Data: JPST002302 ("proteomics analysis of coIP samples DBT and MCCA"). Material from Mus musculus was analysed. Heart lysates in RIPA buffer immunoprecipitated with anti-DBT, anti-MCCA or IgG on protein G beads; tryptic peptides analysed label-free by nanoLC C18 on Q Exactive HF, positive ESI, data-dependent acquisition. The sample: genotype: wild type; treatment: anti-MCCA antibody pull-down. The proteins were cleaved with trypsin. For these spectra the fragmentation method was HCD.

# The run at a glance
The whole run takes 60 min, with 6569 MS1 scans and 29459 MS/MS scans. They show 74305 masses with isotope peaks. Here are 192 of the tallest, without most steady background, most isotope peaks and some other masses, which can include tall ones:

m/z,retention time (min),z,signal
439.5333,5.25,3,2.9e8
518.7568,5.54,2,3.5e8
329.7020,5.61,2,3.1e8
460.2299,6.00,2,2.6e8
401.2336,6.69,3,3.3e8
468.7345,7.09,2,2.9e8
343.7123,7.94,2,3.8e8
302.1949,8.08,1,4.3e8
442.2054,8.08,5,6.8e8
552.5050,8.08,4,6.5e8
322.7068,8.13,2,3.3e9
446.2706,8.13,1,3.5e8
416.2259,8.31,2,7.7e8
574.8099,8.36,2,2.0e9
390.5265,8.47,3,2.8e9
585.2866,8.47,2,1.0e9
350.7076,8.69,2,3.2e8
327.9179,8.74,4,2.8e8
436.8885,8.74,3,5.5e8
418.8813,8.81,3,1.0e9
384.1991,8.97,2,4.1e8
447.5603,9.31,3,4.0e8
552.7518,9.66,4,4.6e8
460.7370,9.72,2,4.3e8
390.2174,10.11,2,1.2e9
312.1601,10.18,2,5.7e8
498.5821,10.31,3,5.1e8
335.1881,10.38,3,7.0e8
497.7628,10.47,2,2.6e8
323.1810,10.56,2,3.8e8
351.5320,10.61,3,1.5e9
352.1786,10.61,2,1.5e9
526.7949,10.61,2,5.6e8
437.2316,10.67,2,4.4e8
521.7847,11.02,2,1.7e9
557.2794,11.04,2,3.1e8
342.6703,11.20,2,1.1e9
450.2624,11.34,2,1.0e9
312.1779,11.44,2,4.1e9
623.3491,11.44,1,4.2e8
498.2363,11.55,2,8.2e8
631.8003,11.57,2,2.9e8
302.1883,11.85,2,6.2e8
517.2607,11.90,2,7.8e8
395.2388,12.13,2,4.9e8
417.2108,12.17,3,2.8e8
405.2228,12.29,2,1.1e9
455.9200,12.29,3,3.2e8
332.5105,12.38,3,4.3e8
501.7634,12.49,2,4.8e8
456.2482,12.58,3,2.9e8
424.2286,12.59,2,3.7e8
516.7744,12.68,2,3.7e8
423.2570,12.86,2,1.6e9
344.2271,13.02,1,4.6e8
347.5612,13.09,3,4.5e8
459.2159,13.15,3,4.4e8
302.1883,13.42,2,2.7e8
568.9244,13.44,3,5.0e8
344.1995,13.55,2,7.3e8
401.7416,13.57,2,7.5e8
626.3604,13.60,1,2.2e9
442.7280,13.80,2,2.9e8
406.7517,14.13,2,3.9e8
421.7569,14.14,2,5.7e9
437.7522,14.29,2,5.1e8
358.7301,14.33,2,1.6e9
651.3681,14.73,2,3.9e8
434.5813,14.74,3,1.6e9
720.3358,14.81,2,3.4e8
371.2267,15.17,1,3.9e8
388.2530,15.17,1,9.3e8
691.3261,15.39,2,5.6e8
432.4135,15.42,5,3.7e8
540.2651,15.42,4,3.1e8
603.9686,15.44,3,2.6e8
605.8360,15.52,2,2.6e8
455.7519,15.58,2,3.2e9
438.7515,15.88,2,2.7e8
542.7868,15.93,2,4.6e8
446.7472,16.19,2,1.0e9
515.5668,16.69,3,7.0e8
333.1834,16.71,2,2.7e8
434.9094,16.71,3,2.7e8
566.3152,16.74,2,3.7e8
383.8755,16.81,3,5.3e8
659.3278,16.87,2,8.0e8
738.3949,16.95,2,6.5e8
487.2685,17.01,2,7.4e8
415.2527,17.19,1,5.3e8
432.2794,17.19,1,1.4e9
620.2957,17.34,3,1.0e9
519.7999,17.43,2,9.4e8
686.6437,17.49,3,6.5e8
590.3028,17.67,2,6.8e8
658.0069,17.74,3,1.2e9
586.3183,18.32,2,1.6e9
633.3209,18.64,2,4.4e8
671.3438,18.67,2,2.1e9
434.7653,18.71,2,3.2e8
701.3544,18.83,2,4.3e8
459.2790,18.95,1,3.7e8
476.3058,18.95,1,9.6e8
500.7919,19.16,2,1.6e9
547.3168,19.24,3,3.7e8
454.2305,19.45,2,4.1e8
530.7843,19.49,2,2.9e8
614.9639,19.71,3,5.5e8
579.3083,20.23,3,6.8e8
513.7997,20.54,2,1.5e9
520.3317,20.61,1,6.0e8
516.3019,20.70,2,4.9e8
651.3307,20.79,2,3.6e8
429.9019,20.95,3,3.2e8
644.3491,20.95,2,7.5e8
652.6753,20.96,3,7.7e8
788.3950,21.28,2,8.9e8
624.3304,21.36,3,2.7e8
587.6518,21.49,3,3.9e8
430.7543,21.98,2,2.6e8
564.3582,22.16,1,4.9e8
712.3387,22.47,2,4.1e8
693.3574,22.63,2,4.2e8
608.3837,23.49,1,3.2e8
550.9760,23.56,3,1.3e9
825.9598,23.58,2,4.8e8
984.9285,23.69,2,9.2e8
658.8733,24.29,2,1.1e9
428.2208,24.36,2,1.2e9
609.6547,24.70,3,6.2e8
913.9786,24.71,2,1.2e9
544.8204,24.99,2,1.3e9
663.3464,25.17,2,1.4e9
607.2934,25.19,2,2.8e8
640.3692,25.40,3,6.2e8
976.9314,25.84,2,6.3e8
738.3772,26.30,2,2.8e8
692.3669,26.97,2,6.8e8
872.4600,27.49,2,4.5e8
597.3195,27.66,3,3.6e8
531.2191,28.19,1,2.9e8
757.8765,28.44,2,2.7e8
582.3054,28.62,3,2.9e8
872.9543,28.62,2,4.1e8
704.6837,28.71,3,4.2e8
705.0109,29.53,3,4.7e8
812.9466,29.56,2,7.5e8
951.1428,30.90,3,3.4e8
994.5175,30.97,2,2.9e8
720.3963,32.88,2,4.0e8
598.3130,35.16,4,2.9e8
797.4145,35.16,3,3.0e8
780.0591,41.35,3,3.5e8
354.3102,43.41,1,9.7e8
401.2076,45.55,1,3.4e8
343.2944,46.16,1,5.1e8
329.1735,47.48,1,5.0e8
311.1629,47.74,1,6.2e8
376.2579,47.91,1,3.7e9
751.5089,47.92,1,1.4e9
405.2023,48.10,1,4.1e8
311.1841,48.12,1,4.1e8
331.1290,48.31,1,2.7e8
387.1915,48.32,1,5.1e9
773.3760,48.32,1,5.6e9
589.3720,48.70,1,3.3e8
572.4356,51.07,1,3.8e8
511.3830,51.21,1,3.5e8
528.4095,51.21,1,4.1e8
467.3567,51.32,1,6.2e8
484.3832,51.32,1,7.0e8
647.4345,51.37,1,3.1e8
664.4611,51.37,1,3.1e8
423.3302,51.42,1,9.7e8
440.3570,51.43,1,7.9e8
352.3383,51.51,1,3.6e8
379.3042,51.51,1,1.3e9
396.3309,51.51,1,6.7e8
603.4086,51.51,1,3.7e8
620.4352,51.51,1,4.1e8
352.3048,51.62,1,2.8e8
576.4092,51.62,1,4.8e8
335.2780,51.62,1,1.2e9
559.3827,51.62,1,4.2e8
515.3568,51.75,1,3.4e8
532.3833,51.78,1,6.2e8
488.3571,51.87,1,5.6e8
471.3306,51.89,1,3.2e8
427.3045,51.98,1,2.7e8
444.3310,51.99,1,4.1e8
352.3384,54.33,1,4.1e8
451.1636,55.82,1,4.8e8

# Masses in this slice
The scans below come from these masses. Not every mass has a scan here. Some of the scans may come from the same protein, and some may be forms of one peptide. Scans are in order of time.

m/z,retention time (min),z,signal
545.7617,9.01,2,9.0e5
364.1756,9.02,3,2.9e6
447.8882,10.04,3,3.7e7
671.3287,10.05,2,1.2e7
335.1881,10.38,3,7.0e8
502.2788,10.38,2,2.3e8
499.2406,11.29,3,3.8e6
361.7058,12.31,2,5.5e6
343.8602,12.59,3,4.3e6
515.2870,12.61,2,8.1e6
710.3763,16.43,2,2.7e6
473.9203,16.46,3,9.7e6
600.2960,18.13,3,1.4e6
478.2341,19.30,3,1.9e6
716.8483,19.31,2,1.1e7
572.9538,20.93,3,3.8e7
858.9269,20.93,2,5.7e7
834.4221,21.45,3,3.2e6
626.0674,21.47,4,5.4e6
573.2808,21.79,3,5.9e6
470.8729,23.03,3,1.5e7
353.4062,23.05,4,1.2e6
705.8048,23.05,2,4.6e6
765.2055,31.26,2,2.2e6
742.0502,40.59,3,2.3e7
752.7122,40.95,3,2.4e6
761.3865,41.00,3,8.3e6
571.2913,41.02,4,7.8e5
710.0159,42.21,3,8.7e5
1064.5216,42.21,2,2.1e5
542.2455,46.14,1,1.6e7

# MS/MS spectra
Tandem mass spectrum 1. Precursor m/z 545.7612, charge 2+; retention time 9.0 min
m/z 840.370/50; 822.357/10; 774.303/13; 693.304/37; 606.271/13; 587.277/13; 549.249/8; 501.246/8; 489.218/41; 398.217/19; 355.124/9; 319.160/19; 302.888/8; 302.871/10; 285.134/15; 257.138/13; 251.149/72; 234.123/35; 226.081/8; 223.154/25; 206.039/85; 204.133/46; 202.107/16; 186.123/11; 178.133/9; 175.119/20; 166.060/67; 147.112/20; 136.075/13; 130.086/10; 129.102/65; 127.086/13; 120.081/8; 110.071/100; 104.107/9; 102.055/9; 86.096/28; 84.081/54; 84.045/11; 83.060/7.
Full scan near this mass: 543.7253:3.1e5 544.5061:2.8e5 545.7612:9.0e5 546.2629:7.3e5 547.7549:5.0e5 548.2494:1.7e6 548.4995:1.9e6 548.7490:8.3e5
Peak assignments:
147.112 → y1 +K
204.133 → y2 +G
319.160 → y3 +D
549.249 → y5 +TE
606.271 → y6 +G
693.304 → y7 +S
840.370 → y8 +F
489.218 → y9 2+ +H
251.149 → b2 +IH
398.217 → b3 +F
129.102 → y1-H2O
130.086 → y1-NH3
186.123 → y2-H2O
822.357 → y8-H2O
223.154 → a2
257.138 → internal HF-CO
285.134 → internal HF
84.045 → imm E-H2O
84.081 → imm K-NH3
86.096 → imm L/I
102.055 → imm E
110.071 → imm H
120.081 → imm F
Leading candidate: IHFSGTEDGK (99%)
From: Lipoprotein lipase (Lpl, P11152)

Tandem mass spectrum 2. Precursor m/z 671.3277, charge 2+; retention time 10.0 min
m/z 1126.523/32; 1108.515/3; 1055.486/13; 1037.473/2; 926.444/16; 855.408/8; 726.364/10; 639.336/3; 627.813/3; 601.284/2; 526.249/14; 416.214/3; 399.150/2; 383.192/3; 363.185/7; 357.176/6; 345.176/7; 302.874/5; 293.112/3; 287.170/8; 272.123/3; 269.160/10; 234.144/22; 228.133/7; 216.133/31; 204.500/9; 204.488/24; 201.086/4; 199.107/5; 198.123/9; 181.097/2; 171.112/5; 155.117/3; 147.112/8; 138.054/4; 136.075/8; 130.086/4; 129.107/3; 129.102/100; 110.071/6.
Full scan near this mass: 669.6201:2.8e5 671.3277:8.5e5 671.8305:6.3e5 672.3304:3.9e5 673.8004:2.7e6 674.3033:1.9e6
Peak assignments:
147.112 → y1 +K
234.144 → y2 +S
363.185 → y3 +Q(deam)
526.249 → y4 +Y
639.336 → y5 +L
726.364 → y6 +S
855.408 → y7 +E
926.444 → y8 +A
1055.486 → y9 +E
1126.523 → y10 +A
627.813 → y11 2+ +K
216.133 → b2 +SK
287.170 → b3 +A
416.214 → b4 +E
1108.515 → b10
129.102 → y1-H2O
130.086 → y1-NH3
345.176 → y3-H2O
1037.473 → y9-H2O
198.123 → b2-H2O
199.107 → b2-NH3
269.160 → b3-H2O
201.086 → internal AE
272.123 → internal AEA
293.112 → internal YQ(deam)
136.075 → imm Y
Leading candidate: SKAEAESLYQ(deam)SK (99%)
From: Keratin, type II cytoskeletal 1 (KRT1, P04264, Homo sapiens) (or a close relative), a common contaminant

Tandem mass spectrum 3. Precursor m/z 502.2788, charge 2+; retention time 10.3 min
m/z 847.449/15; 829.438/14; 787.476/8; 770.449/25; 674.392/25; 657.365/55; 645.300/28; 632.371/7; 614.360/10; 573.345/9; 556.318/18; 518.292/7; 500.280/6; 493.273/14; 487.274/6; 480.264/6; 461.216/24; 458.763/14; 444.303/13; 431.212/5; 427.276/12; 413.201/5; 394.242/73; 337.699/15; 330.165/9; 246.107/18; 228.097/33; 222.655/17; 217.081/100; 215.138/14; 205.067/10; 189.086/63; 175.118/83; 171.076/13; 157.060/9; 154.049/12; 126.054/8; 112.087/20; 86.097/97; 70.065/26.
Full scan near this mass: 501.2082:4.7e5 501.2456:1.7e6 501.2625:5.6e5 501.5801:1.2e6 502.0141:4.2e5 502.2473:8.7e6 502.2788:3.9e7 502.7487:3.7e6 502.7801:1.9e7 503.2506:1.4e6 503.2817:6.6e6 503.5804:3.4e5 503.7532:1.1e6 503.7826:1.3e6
Peak assignments:
175.118 → y1 +R
444.303 → y3 +LR
573.345 → y4 +E
674.392 → y5 +T
337.699 → y5 2+
787.476 → y6 +I
394.242 → y6 2+
458.763 → y7 2+ +E
217.081 → b2 +SE
330.165 → b3 +I
431.212 → b4 +T
829.438 → b7 +ELR
427.276 → y3-NH3
556.318 → y4-NH3
657.365 → y5-NH3
770.449 → y6-NH3
413.201 → b4-H2O
189.086 → a2
493.273 → p-H2O 2+
215.138 → internal IT
500.280 → internal TELR
86.097 → imm L/I
112.087 → imm R-NH3
Leading candidate: SEITELRR (99%)
From: Keratin, type I cytoskeletal 10 (KRT10, P13645, Homo sapiens) (or a close relative), a common contaminant

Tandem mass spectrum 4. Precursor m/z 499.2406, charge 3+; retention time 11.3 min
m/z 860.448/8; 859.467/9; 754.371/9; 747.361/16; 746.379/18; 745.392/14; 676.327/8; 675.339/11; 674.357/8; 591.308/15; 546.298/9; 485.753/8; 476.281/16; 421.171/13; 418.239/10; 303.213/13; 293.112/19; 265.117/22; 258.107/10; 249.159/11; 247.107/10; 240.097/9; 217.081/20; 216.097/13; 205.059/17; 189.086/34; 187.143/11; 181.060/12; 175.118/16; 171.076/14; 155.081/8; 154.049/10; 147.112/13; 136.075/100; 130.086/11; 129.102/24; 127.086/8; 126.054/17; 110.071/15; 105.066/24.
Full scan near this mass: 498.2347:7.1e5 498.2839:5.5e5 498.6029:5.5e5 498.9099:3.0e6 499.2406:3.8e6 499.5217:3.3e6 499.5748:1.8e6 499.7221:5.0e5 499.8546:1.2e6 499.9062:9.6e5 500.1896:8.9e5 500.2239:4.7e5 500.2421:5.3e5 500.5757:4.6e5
Peak assignments:
147.112 → y1 +K
303.213 → y2 +R
418.239 → y3 +N(deam)
546.298 → y4 +Q
675.339 → y5 +E
746.379 → y6 +A
859.467 → y7 +L
217.081 → b2 +SQ(deam)
129.102 → y1-H2O
130.086 → y1-NH3
485.753 → y8-NH3 2+
189.086 → a2
240.097 → internal EQ-H2O
258.107 → internal EQ
265.117 → internal Q(deam)Y-CO
293.112 → internal Q(deam)Y
421.171 → internal YEQ
136.075 → imm Y
Leading candidate: SQ(deam)YEQLAEQN(deam)RK (35%) or SQYEQ(deam)LAEQN(deam)RK (20%) or none of these (45%)
From: Keratin, type I cytoskeletal 10 (KRT10, P13645, Homo sapiens) (or a close relative), a common contaminant, if the peptide is right

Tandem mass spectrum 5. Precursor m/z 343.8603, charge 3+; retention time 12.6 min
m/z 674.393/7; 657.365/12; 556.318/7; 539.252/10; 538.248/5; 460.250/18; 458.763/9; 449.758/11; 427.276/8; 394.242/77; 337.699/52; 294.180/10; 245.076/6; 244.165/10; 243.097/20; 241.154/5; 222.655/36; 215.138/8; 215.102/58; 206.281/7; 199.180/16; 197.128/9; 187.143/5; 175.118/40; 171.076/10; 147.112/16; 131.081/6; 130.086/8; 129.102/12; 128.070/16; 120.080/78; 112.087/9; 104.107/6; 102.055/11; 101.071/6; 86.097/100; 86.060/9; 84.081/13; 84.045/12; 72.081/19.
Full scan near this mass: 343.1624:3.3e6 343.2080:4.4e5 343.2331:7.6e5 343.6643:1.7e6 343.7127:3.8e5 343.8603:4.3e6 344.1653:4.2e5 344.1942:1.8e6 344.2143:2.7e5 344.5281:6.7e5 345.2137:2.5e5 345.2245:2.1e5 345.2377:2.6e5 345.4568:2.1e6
Against scan 3, this peptide measures about 26.02 Da heavier. The peaks in common include scan 3's y1, y5, y5 2+, y6 2+ and y7 2+. Moved by the same mass: that scan's b2 to 243.097.
Peak assignments:
175.118 → y1 +R
222.655 → y3 2+ +LR
674.393 → y5 +TE
337.699 → y5 2+
394.242 → y6 2+ +I
458.763 → y7 2+ +E
243.097 → b2 +(+26)-SE
427.276 → y3-NH3
556.318 → y4-NH3
657.365 → y5-NH3
449.758 → y7-H2O 2+
86.060 → a1
215.102 → a2
187.143 → internal IT-CO
197.128 → internal IT-H2O
215.138 → internal IT
84.045 → imm E-H2O
86.097 → imm L/I
102.055 → imm E
112.087 → imm R-NH3
Leading candidate: (+26)-SEITELRR (85%) or none of these (15%)
From: Keratin, type I cytoskeletal 10 (KRT10, P13645, Homo sapiens) (or a close relative), a common contaminant

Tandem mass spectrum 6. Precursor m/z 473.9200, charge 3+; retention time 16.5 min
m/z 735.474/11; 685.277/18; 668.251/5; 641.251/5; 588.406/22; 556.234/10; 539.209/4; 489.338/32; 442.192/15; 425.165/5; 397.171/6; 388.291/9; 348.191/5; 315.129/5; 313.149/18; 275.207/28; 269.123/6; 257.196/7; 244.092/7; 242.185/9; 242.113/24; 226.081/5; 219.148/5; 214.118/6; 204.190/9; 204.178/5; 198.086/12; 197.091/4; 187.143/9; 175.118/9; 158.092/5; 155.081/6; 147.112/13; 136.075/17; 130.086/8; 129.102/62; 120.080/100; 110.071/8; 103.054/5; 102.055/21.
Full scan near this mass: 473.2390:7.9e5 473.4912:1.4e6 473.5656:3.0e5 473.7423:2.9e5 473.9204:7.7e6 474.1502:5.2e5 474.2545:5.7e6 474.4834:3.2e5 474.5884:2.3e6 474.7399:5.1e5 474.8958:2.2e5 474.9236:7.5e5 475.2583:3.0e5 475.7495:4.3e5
Peak assignments:
147.112 → y1 +K
275.207 → y2 +K
388.291 → y3 +I
489.338 → y4 +T
588.406 → y5 +V
735.474 → y6 +F
242.113 → b2 +(+26)-TN
313.149 → b3 +A
442.192 → b4 +E
556.234 → b5 +N
685.277 → b6 +E
129.102 → y1-H2O
130.086 → y1-NH3
257.196 → y2-H2O
425.165 → b4-NH3
539.209 → b5-NH3
668.251 → b6-NH3
214.118 → a2
226.081 → internal EN-H2O
242.185 → internal IK
244.092 → internal EN
315.129 → internal NAE
348.191 → internal FVT
102.055 → imm E
120.080 → imm F
Leading candidate: (+26)-TNAENEFVTIKK (90%)
From: Keratin, type II cytoskeletal 1 (KRT1, P04264, Homo sapiens) (or a close relative), a common contaminant

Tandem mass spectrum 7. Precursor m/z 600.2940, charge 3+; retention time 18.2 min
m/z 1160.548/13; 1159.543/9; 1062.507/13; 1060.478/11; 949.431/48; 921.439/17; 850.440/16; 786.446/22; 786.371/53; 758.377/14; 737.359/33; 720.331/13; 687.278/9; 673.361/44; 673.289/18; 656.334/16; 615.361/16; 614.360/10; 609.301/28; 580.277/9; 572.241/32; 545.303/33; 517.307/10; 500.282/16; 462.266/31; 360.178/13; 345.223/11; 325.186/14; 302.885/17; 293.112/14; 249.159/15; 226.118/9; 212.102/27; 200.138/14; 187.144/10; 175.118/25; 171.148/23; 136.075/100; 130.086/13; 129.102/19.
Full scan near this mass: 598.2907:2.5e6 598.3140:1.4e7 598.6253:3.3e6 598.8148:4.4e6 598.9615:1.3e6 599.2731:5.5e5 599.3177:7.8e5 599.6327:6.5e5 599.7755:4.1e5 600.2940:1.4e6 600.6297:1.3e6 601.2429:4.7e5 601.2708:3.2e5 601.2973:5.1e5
Peak assignments:
175.118 → y1 +R
462.266 → y4 +SSL
609.301 → y5 +M(ox)
737.359 → y6 +Q
850.440 → y7 +L
572.241 → b5
673.289 → b6 +T
786.371 → b7 +L
949.431 → b8 +Y
545.303 → y5-CH4SO
673.361 → y6-CH4SO
720.331 → y6-NH3
360.178 → y6-H2O 2+
786.446 → y7-CH4SO
758.377 → a7
921.439 → a8
136.075 → imm Y
Leading candidate: DNARN(deam)TLYLQM(ox)SSLR (75%) or DN(deam)ARNTLYLQM(ox)SSLR (20%)
From: Heavy chain variable region (A2NVV9)

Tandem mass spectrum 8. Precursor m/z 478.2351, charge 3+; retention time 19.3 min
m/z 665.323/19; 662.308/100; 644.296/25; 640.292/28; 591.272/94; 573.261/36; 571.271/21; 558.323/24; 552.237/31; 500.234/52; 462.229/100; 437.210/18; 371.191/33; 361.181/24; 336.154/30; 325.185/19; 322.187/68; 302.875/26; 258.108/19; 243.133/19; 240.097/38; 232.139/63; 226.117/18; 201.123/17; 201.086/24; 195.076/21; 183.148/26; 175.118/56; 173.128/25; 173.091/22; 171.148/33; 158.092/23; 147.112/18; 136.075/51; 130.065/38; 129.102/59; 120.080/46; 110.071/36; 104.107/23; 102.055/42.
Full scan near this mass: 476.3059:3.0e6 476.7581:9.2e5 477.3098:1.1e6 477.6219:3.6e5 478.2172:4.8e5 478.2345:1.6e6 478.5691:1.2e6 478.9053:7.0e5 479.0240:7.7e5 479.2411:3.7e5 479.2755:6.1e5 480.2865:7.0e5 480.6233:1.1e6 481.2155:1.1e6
Peak assignments:
175.118 → y1 +R
232.139 → y2 +G
361.181 → y3 +E
462.229 → y4 +T
591.272 → y5 +E
662.308 → y6 +A
258.108 → b2 +(ac)-QS
371.191 → b3 +L
500.234 → b4 +E
571.271 → b5 +A
158.092 → y1-NH3
573.261 → y5-H2O
644.296 → y6-H2O
240.097 → b2-H2O
640.292 → b6-H2O
173.091 → internal EA-CO
173.128 → internal SL-CO
201.086 → internal EA
201.123 → internal SL
243.133 → internal LE
102.055 → imm E
Leading candidate: (ac)-QSLEASLAETEGR (90%)
From: Keratin, type I cytoskeletal 10 (KRT10, P13645, Homo sapiens) (or a close relative), a common contaminant

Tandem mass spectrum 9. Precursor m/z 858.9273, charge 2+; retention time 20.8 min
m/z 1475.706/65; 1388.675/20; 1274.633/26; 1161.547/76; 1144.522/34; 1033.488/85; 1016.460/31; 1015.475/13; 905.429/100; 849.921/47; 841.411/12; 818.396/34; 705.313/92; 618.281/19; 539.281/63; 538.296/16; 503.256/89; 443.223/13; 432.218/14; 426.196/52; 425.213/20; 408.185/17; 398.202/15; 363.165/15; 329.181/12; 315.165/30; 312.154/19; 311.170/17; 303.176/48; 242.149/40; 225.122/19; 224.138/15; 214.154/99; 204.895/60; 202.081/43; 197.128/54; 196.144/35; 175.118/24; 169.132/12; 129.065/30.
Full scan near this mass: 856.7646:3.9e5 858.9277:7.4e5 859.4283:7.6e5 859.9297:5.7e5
Peak assignments:
175.118 → y1 +R
303.176 → y2 +Q
432.218 → y3 +E
503.256 → y4 +A
618.281 → y5 +D
705.313 → y6 +S
818.396 → y7 +I
905.429 → y8 +S
1033.488 → y9 +Q
1161.547 → y10 +Q
1274.633 → y11 +L
1388.675 → y12 +N
1475.706 → y13 +S
242.149 → b2 +QI
329.181 → b3 +S
443.223 → b4 +N
1015.475 → y9-H2O
1016.460 → y9-NH3
1144.522 → y10-NH3
224.138 → b2-H2O
225.122 → b2-NH3
311.170 → b3-H2O
312.154 → b3-NH3
425.213 → b4-H2O
426.196 → b4-NH3
538.296 → b5-H2O
539.281 → b5-NH3
214.154 → a2
849.921 → p-H2O 2+
202.081 → internal SN
315.165 → internal ISN
Leading candidate: QISNLQQSISDAEQR (99%)
From: Keratin, type II cytoskeletal 1 (KRT1, P04264, Homo sapiens) (or a close relative), a common contaminant

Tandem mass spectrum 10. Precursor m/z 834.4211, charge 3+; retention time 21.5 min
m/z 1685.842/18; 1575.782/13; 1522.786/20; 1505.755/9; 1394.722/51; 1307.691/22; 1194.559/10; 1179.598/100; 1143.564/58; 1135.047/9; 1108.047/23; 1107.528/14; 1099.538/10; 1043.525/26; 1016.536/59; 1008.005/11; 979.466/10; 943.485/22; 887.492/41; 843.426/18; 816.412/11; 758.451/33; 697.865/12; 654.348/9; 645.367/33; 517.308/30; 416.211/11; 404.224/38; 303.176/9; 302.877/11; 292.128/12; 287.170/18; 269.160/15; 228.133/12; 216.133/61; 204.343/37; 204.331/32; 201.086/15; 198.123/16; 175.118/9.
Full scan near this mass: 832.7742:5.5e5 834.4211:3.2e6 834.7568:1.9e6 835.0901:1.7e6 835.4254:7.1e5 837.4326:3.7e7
Compared with scan 2, the neutral mass is about 1159.60 Da heavier. The peaks in common include scan 2's b2, b3 and b4. Moved by the same mass: scan 2's y3 to 1522.786 (y13 here), y4 to 1685.842 (y14 here).
Peak assignments:
175.118 → y1 +R
303.176 → y3 +AG
404.224 → y4 +T
517.308 → y5 +I
645.367 → y6 +Q
758.451 → y7 +L
887.492 → y8 +E
1016.536 → y9 +E
1179.598 → y10 +Y
1307.691 → y11 +K
654.348 → y11 2+
1394.722 → y12 +S
697.865 → y12 2+
1522.786 → y13 +Q
1685.842 → y14 +Y
843.426 → y14 2+
943.485 → y16 2+ +SL
1008.005 → y17 2+ +E
1043.525 → y18 2+ +A
1108.047 → y19 2+ +E
1143.564 → y20 2+ +A
216.133 → b2 +SK
287.170 → b3 +A
416.211 → b4 +E
816.412 → b8
979.466 → b9 +Y
1107.528 → b10 +Q
1194.559 → b11 +S
1505.755 → y13-NH3
1099.538 → y19-NH3 2+
1135.047 → y20-NH3 2+
198.123 → b2-H2O
269.160 → b3-H2O
201.086 → internal AE
292.128 → internal YQ
Leading candidate: SKAEAESLYQSKYEELQITAGR (99%)
From: Keratin, type II cytoskeletal 1 (KRT1, P04264, Homo sapiens) (or a close relative), a common contaminant

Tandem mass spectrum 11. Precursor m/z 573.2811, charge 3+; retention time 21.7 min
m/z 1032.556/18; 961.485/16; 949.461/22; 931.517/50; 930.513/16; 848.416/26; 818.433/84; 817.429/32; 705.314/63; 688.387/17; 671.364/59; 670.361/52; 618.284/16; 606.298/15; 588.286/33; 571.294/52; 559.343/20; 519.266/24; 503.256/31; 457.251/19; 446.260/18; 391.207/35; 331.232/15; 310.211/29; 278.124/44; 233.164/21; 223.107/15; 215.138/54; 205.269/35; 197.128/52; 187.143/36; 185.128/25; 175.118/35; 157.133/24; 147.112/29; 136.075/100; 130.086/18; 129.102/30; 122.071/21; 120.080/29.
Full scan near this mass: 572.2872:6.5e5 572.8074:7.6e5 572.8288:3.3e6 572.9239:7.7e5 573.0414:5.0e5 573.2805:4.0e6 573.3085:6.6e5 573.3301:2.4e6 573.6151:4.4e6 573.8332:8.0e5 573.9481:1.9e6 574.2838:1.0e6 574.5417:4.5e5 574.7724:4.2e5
Peak assignments:
175.118 → y1 +R
503.256 → y4 +AEQ
618.284 → y5 +D
705.314 → y6 +S
Leading candidate: QISNLQ(deam)QSISDAEQR (25%) or QISNLQQ(deam)SISDAEQR (20%) or QISN(deam)LQQSISDAEQR (20%) or Q(deam)ISNLQQSISDAEQR (10%) or none of these (25%)
From: Keratin, type II cytoskeletal 1 (KRT1, P04264, Homo sapiens) (or a close relative), a common contaminant, if the peptide is right

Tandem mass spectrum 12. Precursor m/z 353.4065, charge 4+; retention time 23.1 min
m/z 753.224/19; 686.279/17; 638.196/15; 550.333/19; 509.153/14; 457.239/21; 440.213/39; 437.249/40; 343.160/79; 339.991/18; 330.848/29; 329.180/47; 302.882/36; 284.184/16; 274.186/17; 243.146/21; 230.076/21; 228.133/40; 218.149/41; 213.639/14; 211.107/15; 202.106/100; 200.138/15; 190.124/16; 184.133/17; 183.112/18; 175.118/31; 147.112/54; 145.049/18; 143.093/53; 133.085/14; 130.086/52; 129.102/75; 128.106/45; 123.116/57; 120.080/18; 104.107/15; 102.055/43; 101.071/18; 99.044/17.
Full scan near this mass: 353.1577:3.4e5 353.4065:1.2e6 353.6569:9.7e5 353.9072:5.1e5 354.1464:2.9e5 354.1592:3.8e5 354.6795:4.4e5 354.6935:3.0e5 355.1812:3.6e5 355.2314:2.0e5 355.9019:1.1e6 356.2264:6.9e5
Peak assignments:
147.112 → y1 +K
218.149 → y2 +A
228.133 → b2 +LN
343.160 → b3 +D
638.196 → b5 +LE(fe)
753.224 → b6 +D
129.102 → y1-H2O
130.086 → y1-NH3
329.180 → y3-NH3
457.239 → y4-NH3
211.107 → b2-NH3
200.138 → a2
101.071 → imm Q
Leading candidate: LNDLEDALQQAK, carrying an iron(III) ion in place of three protons (+52.911 Da) at an undetermined site (90%)
From: Keratin, type II cytoskeletal 1 (KRT1, P04264, Homo sapiens) (or a close relative), a common contaminant

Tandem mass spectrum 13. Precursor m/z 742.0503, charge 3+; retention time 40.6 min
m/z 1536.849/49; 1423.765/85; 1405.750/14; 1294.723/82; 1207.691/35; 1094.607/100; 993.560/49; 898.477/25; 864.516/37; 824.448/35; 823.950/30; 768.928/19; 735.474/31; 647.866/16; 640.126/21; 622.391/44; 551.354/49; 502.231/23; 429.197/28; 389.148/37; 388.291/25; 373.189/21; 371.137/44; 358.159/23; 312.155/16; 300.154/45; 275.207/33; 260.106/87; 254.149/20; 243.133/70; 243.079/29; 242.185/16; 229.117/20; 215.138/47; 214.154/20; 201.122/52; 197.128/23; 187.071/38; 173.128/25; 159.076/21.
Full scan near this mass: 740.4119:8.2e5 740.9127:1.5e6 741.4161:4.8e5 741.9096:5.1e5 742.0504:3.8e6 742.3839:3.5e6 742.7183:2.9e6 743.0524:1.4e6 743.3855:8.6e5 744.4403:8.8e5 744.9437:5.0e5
Peak assignments:
275.207 → y2 +KK
388.291 → y3 +L
551.354 → y4 +Y
622.391 → y5 +A
735.474 → y6 +L
864.516 → y7 +E
993.560 → y8 +E
1094.607 → y9 +T
1207.691 → y10 +L
1294.723 → y11 +S
647.866 → y11 2+
1423.765 → y12 +E
1536.849 → y13 +I
768.928 → y13 2+
898.477 → y15 2+ +MQ
187.071 → b2 +AD
300.154 → b3 +L
429.197 → b4 +E
1405.750 → y12-H2O
823.950 → y14-H2O 2+
824.448 → y14-NH3 2+
159.076 → a2
173.128 → internal SL-CO
197.128 → internal LT-H2O
201.122 → internal SL
215.138 → internal LT
229.117 → internal DL
242.185 → internal LK
243.133 → internal LE
260.106 → internal MQ
358.159 → internal DLE
371.137 → internal EMQ-H2O
373.189 → internal MQI
389.148 → internal EMQ
502.231 → internal LEMQ
Leading candidate: ADLEMQIESLTEELAYLKK (99%)
From: Keratin, type I cytoskeletal 10 (KRT10, P13645, Homo sapiens) (or a close relative), a common contaminant

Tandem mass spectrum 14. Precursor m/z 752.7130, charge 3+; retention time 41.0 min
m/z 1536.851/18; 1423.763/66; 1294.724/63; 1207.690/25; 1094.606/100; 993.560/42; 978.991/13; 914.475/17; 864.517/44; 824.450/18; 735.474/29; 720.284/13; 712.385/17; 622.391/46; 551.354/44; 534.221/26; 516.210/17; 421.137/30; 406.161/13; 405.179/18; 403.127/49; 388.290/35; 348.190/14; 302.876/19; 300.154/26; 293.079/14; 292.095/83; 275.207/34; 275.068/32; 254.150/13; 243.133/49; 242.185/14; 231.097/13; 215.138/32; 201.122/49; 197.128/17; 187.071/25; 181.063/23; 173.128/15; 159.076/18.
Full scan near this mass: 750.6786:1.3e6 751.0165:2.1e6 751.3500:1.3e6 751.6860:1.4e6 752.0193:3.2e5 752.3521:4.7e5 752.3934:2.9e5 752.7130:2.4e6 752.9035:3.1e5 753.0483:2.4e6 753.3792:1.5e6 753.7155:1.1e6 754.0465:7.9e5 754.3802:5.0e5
Compared with scan 13, the neutral mass is about 31.99 Da heavier. Shared peaks include that scan's y6, y7, y8, y9, y10, y11, y12 and y13. Shifted by that mass, divided by the ion's charge: that scan's y15 2+ to 914.475.
Peak assignments:
275.207 → y2 +KK
388.290 → y3 +L
551.354 → y4 +Y
622.391 → y5 +A
735.474 → y6 +L
864.517 → y7 +E
993.560 → y8 +E
1094.606 → y9 +T
1207.690 → y10 +L
1294.724 → y11 +S
1423.763 → y12 +E
712.385 → y12 2+
1536.851 → y13 +I
914.475 → y15 2+ +M(diox)Q
978.991 → y16 2+ +E
187.071 → b2 +AD
300.154 → b3 +L
720.284 → b6 +EM(diox)Q
824.450 → y14-NH3 2+
159.076 → a2
173.128 → internal SL-CO
197.128 → internal LT-H2O
201.122 → internal SL
215.138 → internal LT
231.097 → internal TE
242.185 → internal LK
243.133 → internal LE
275.068 → internal EM(diox)-H2O
292.095 → internal M(diox)Q
293.079 → internal EM(diox)
348.190 → internal LAY
403.127 → internal EM(diox)Q-H2O
405.179 → internal M(diox)QI
406.161 → internal LEM(diox)
421.137 → internal EM(diox)Q
534.221 → internal LEM(diox)Q
Leading candidate: ADLEM(diox)QIESLTEELAYLKK (90%)
From: Keratin, type I cytoskeletal 10 (KRT10, P13645, Homo sapiens) (or a close relative), a common contaminant

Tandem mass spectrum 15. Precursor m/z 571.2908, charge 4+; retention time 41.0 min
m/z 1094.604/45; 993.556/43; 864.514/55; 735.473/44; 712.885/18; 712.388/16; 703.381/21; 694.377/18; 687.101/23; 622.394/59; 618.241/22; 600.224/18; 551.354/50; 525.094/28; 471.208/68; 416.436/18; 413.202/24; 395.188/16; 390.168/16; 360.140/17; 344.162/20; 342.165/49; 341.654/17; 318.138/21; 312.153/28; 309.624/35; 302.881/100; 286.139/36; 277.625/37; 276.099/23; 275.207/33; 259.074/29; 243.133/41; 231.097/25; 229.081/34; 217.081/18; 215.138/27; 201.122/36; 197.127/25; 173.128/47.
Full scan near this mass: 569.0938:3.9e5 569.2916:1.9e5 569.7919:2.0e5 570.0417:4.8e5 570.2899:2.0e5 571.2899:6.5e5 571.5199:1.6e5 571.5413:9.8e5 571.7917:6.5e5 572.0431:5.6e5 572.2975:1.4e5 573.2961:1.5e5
Against scan 13, the neutral mass is about 58.01 Da heavier. Recurring here: scan 13's y2, y4, y5, y6, y7, y8 and y9.
Peak assignments:
275.207 → y2 +KK
551.354 → y4 +YL
622.394 → y5 +A
735.473 → y6 +L
864.514 → y7 +E
993.556 → y8 +E
1094.604 → y9 +T
712.388 → y12 2+ +ESL
229.081 → b2 +(ac)-AD
342.165 → b3 +L
471.208 → b4 +E
618.241 → b5 +M(ox)
703.381 → y12-H2O 2+
173.128 → internal SL-CO
197.127 → internal LT-H2O
201.122 → internal SL
215.138 → internal LT
217.081 → internal ES
231.097 → internal TE
243.133 → internal LE
276.099 → internal M(ox)Q
360.140 → internal TEE
390.168 → internal LEM(ox)
712.885 → y12 2+ iso1
Leading candidate: (ac)-ADLEM(ox)QIESLTEELAYLKK (90%)
From: Keratin, type I cytoskeletal 10 (KRT10, P13645, Homo sapiens) (or a close relative), a common contaminant

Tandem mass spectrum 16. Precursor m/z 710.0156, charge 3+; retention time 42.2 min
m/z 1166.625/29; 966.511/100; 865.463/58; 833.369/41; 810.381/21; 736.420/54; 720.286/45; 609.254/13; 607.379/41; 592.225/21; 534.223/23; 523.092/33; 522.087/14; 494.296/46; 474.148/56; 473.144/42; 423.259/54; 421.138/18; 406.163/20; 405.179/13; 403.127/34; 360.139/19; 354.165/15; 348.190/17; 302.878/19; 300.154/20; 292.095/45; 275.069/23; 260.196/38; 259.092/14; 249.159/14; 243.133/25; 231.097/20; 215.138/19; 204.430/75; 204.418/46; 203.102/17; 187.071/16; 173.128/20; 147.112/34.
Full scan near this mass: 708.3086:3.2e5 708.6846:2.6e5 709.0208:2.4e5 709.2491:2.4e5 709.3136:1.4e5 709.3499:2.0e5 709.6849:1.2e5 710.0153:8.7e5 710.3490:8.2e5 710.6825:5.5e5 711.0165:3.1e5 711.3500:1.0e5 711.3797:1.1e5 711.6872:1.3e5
Compared with scan 14, this peptide measures about 128.09 Da lighter. The peaks in common include that scan's b2, b3 and b6. Shifted by that mass: that scan's y2 to 147.112 (y1 here), y3 to 260.196 (y2 here), y4 to 423.259 (y3 here), y5 to 494.296 (y4 here), y6 to 607.379 (y5 here).
Peak assignments:
147.112 → y1 +K
260.196 → y2 +L
423.259 → y3 +Y
494.296 → y4 +A
607.379 → y5 +L
736.420 → y6 +E
865.463 → y7 +E
966.511 → y8 +T
1166.625 → y10 +SL
187.071 → b2 +AD
300.154 → b3 +L
592.225 → b5 +EM(diox)
720.286 → b6 +Q
833.369 → b7 +I
203.102 → internal TE-CO
215.138 → internal LT
231.097 → internal TE
243.133 → internal LE
259.092 → internal EE
292.095 → internal M(diox)Q
348.190 → internal LAY
360.139 → internal TEE
403.127 → internal EM(diox)Q-H2O
405.179 → internal M(diox)QI
406.163 → internal LEM(diox)
421.138 → internal EM(diox)Q
534.223 → internal LEM(diox)Q
Leading candidate: ADLEM(diox)QIESLTEELAYLK (90%)
From: Keratin, type I cytoskeletal 10 (KRT10, P13645, Homo sapiens) (or a close relative), a common contaminant

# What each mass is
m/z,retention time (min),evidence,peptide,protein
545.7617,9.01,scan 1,IHFSGTEDGK,Lpl
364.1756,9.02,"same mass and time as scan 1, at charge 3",IHFSGTEDGK,Lpl
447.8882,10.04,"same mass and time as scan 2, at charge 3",SKAEAESLYQ(deam)SK,"KRT1 of Homo sapiens (or a close relative), a contaminant"
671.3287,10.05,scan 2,SKAEAESLYQ(deam)SK,"KRT1 of Homo sapiens (or a close relative), a contaminant"
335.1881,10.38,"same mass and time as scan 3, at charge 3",SEITELRR,"KRT10 of Homo sapiens (or a close relative), a contaminant"
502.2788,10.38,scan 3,SEITELRR,"KRT10 of Homo sapiens (or a close relative), a contaminant"
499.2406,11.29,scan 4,SQ(deam)YEQLAEQN(deam)RK (only a guess),"KRT10 of Homo sapiens (or a close relative), a contaminant, if the peptide is right"
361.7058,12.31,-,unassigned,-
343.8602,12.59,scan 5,(+26)-SEITELRR,"KRT10 of Homo sapiens (or a close relative), a contaminant"
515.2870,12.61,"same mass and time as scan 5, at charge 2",(+26)-SEITELRR,"KRT10 of Homo sapiens (or a close relative), a contaminant"
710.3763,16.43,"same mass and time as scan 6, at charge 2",(+26)-TNAENEFVTIKK,"KRT1 of Homo sapiens (or a close relative), a contaminant"
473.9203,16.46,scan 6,(+26)-TNAENEFVTIKK,"KRT1 of Homo sapiens (or a close relative), a contaminant"
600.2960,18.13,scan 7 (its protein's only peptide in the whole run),DNARN(deam)TLYLQM(ox)SSLR (site uncertain),Heavy chain variable region (A2NVV9) (rests on one peptide)
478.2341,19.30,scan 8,(ac)-QSLEASLAETEGR,"KRT10 of Homo sapiens (or a close relative), a contaminant"
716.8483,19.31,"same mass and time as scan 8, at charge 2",(ac)-QSLEASLAETEGR,"KRT10 of Homo sapiens (or a close relative), a contaminant"
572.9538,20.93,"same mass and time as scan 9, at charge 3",QISNLQQSISDAEQR,"KRT1 of Homo sapiens (or a close relative), a contaminant"
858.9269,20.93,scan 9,QISNLQQSISDAEQR,"KRT1 of Homo sapiens (or a close relative), a contaminant"
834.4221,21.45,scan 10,SKAEAESLYQSKYEELQITAGR,"KRT1 of Homo sapiens (or a close relative), a contaminant"
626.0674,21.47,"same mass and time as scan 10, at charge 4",SKAEAESLYQSKYEELQITAGR,"KRT1 of Homo sapiens (or a close relative), a contaminant"
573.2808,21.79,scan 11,QISNLQ(deam)QSISDAEQR (only a guess),"KRT1 of Homo sapiens (or a close relative), a contaminant, if the peptide is right"
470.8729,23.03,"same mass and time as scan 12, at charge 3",LNDLEDALQQAK with an iron(III) ion in place of three protons (+52.911 Da) (unlocalised),"KRT1 of Homo sapiens (or a close relative), a contaminant"
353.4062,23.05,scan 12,LNDLEDALQQAK with an iron(III) ion in place of three protons (+52.911 Da); the site is not settled,"KRT1 of Homo sapiens (or a close relative), a contaminant"
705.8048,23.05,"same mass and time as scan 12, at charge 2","LNDLEDALQQAK, carrying an iron(III) ion in place of three protons (+52.911 Da) at an undetermined site","KRT1 of Homo sapiens (or a close relative), a contaminant"
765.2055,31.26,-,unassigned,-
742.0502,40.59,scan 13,ADLEMQIESLTEELAYLKK,"KRT10 of Homo sapiens (or a close relative), a contaminant"
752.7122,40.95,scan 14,ADLEM(diox)QIESLTEELAYLKK,"KRT10 of Homo sapiens (or a close relative), a contaminant"
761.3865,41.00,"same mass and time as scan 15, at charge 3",(ac)-ADLEM(ox)QIESLTEELAYLKK,"KRT10 of Homo sapiens (or a close relative), a contaminant"
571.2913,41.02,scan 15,(ac)-ADLEM(ox)QIESLTEELAYLKK,"KRT10 of Homo sapiens (or a close relative), a contaminant"
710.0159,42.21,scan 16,ADLEM(diox)QIESLTEELAYLK,"KRT10 of Homo sapiens (or a close relative), a contaminant"
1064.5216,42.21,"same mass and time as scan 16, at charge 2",ADLEM(diox)QIESLTEELAYLK,"KRT10 of Homo sapiens (or a close relative), a contaminant"
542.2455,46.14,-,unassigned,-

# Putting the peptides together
- Scans 2, 6, 9, 10 and 12: 5 peptides of Keratin, type II cytoskeletal 1 (KRT1, P04264, Homo sapiens), a common contaminant. These scans cover residues 278-289, 365-386, 418-432 and 444-455 of its 644 residues. Scan 11 may belong here too.
- Scans 3, 5, 8, 13, 14, 15 and 16: 4 peptides of Keratin, type I cytoskeletal 10 (KRT10, P13645, Homo sapiens), a common contaminant. These scans cover residues 267-285, 363-370 and 387-399 of its 584 residues. Scan 4 may belong here too.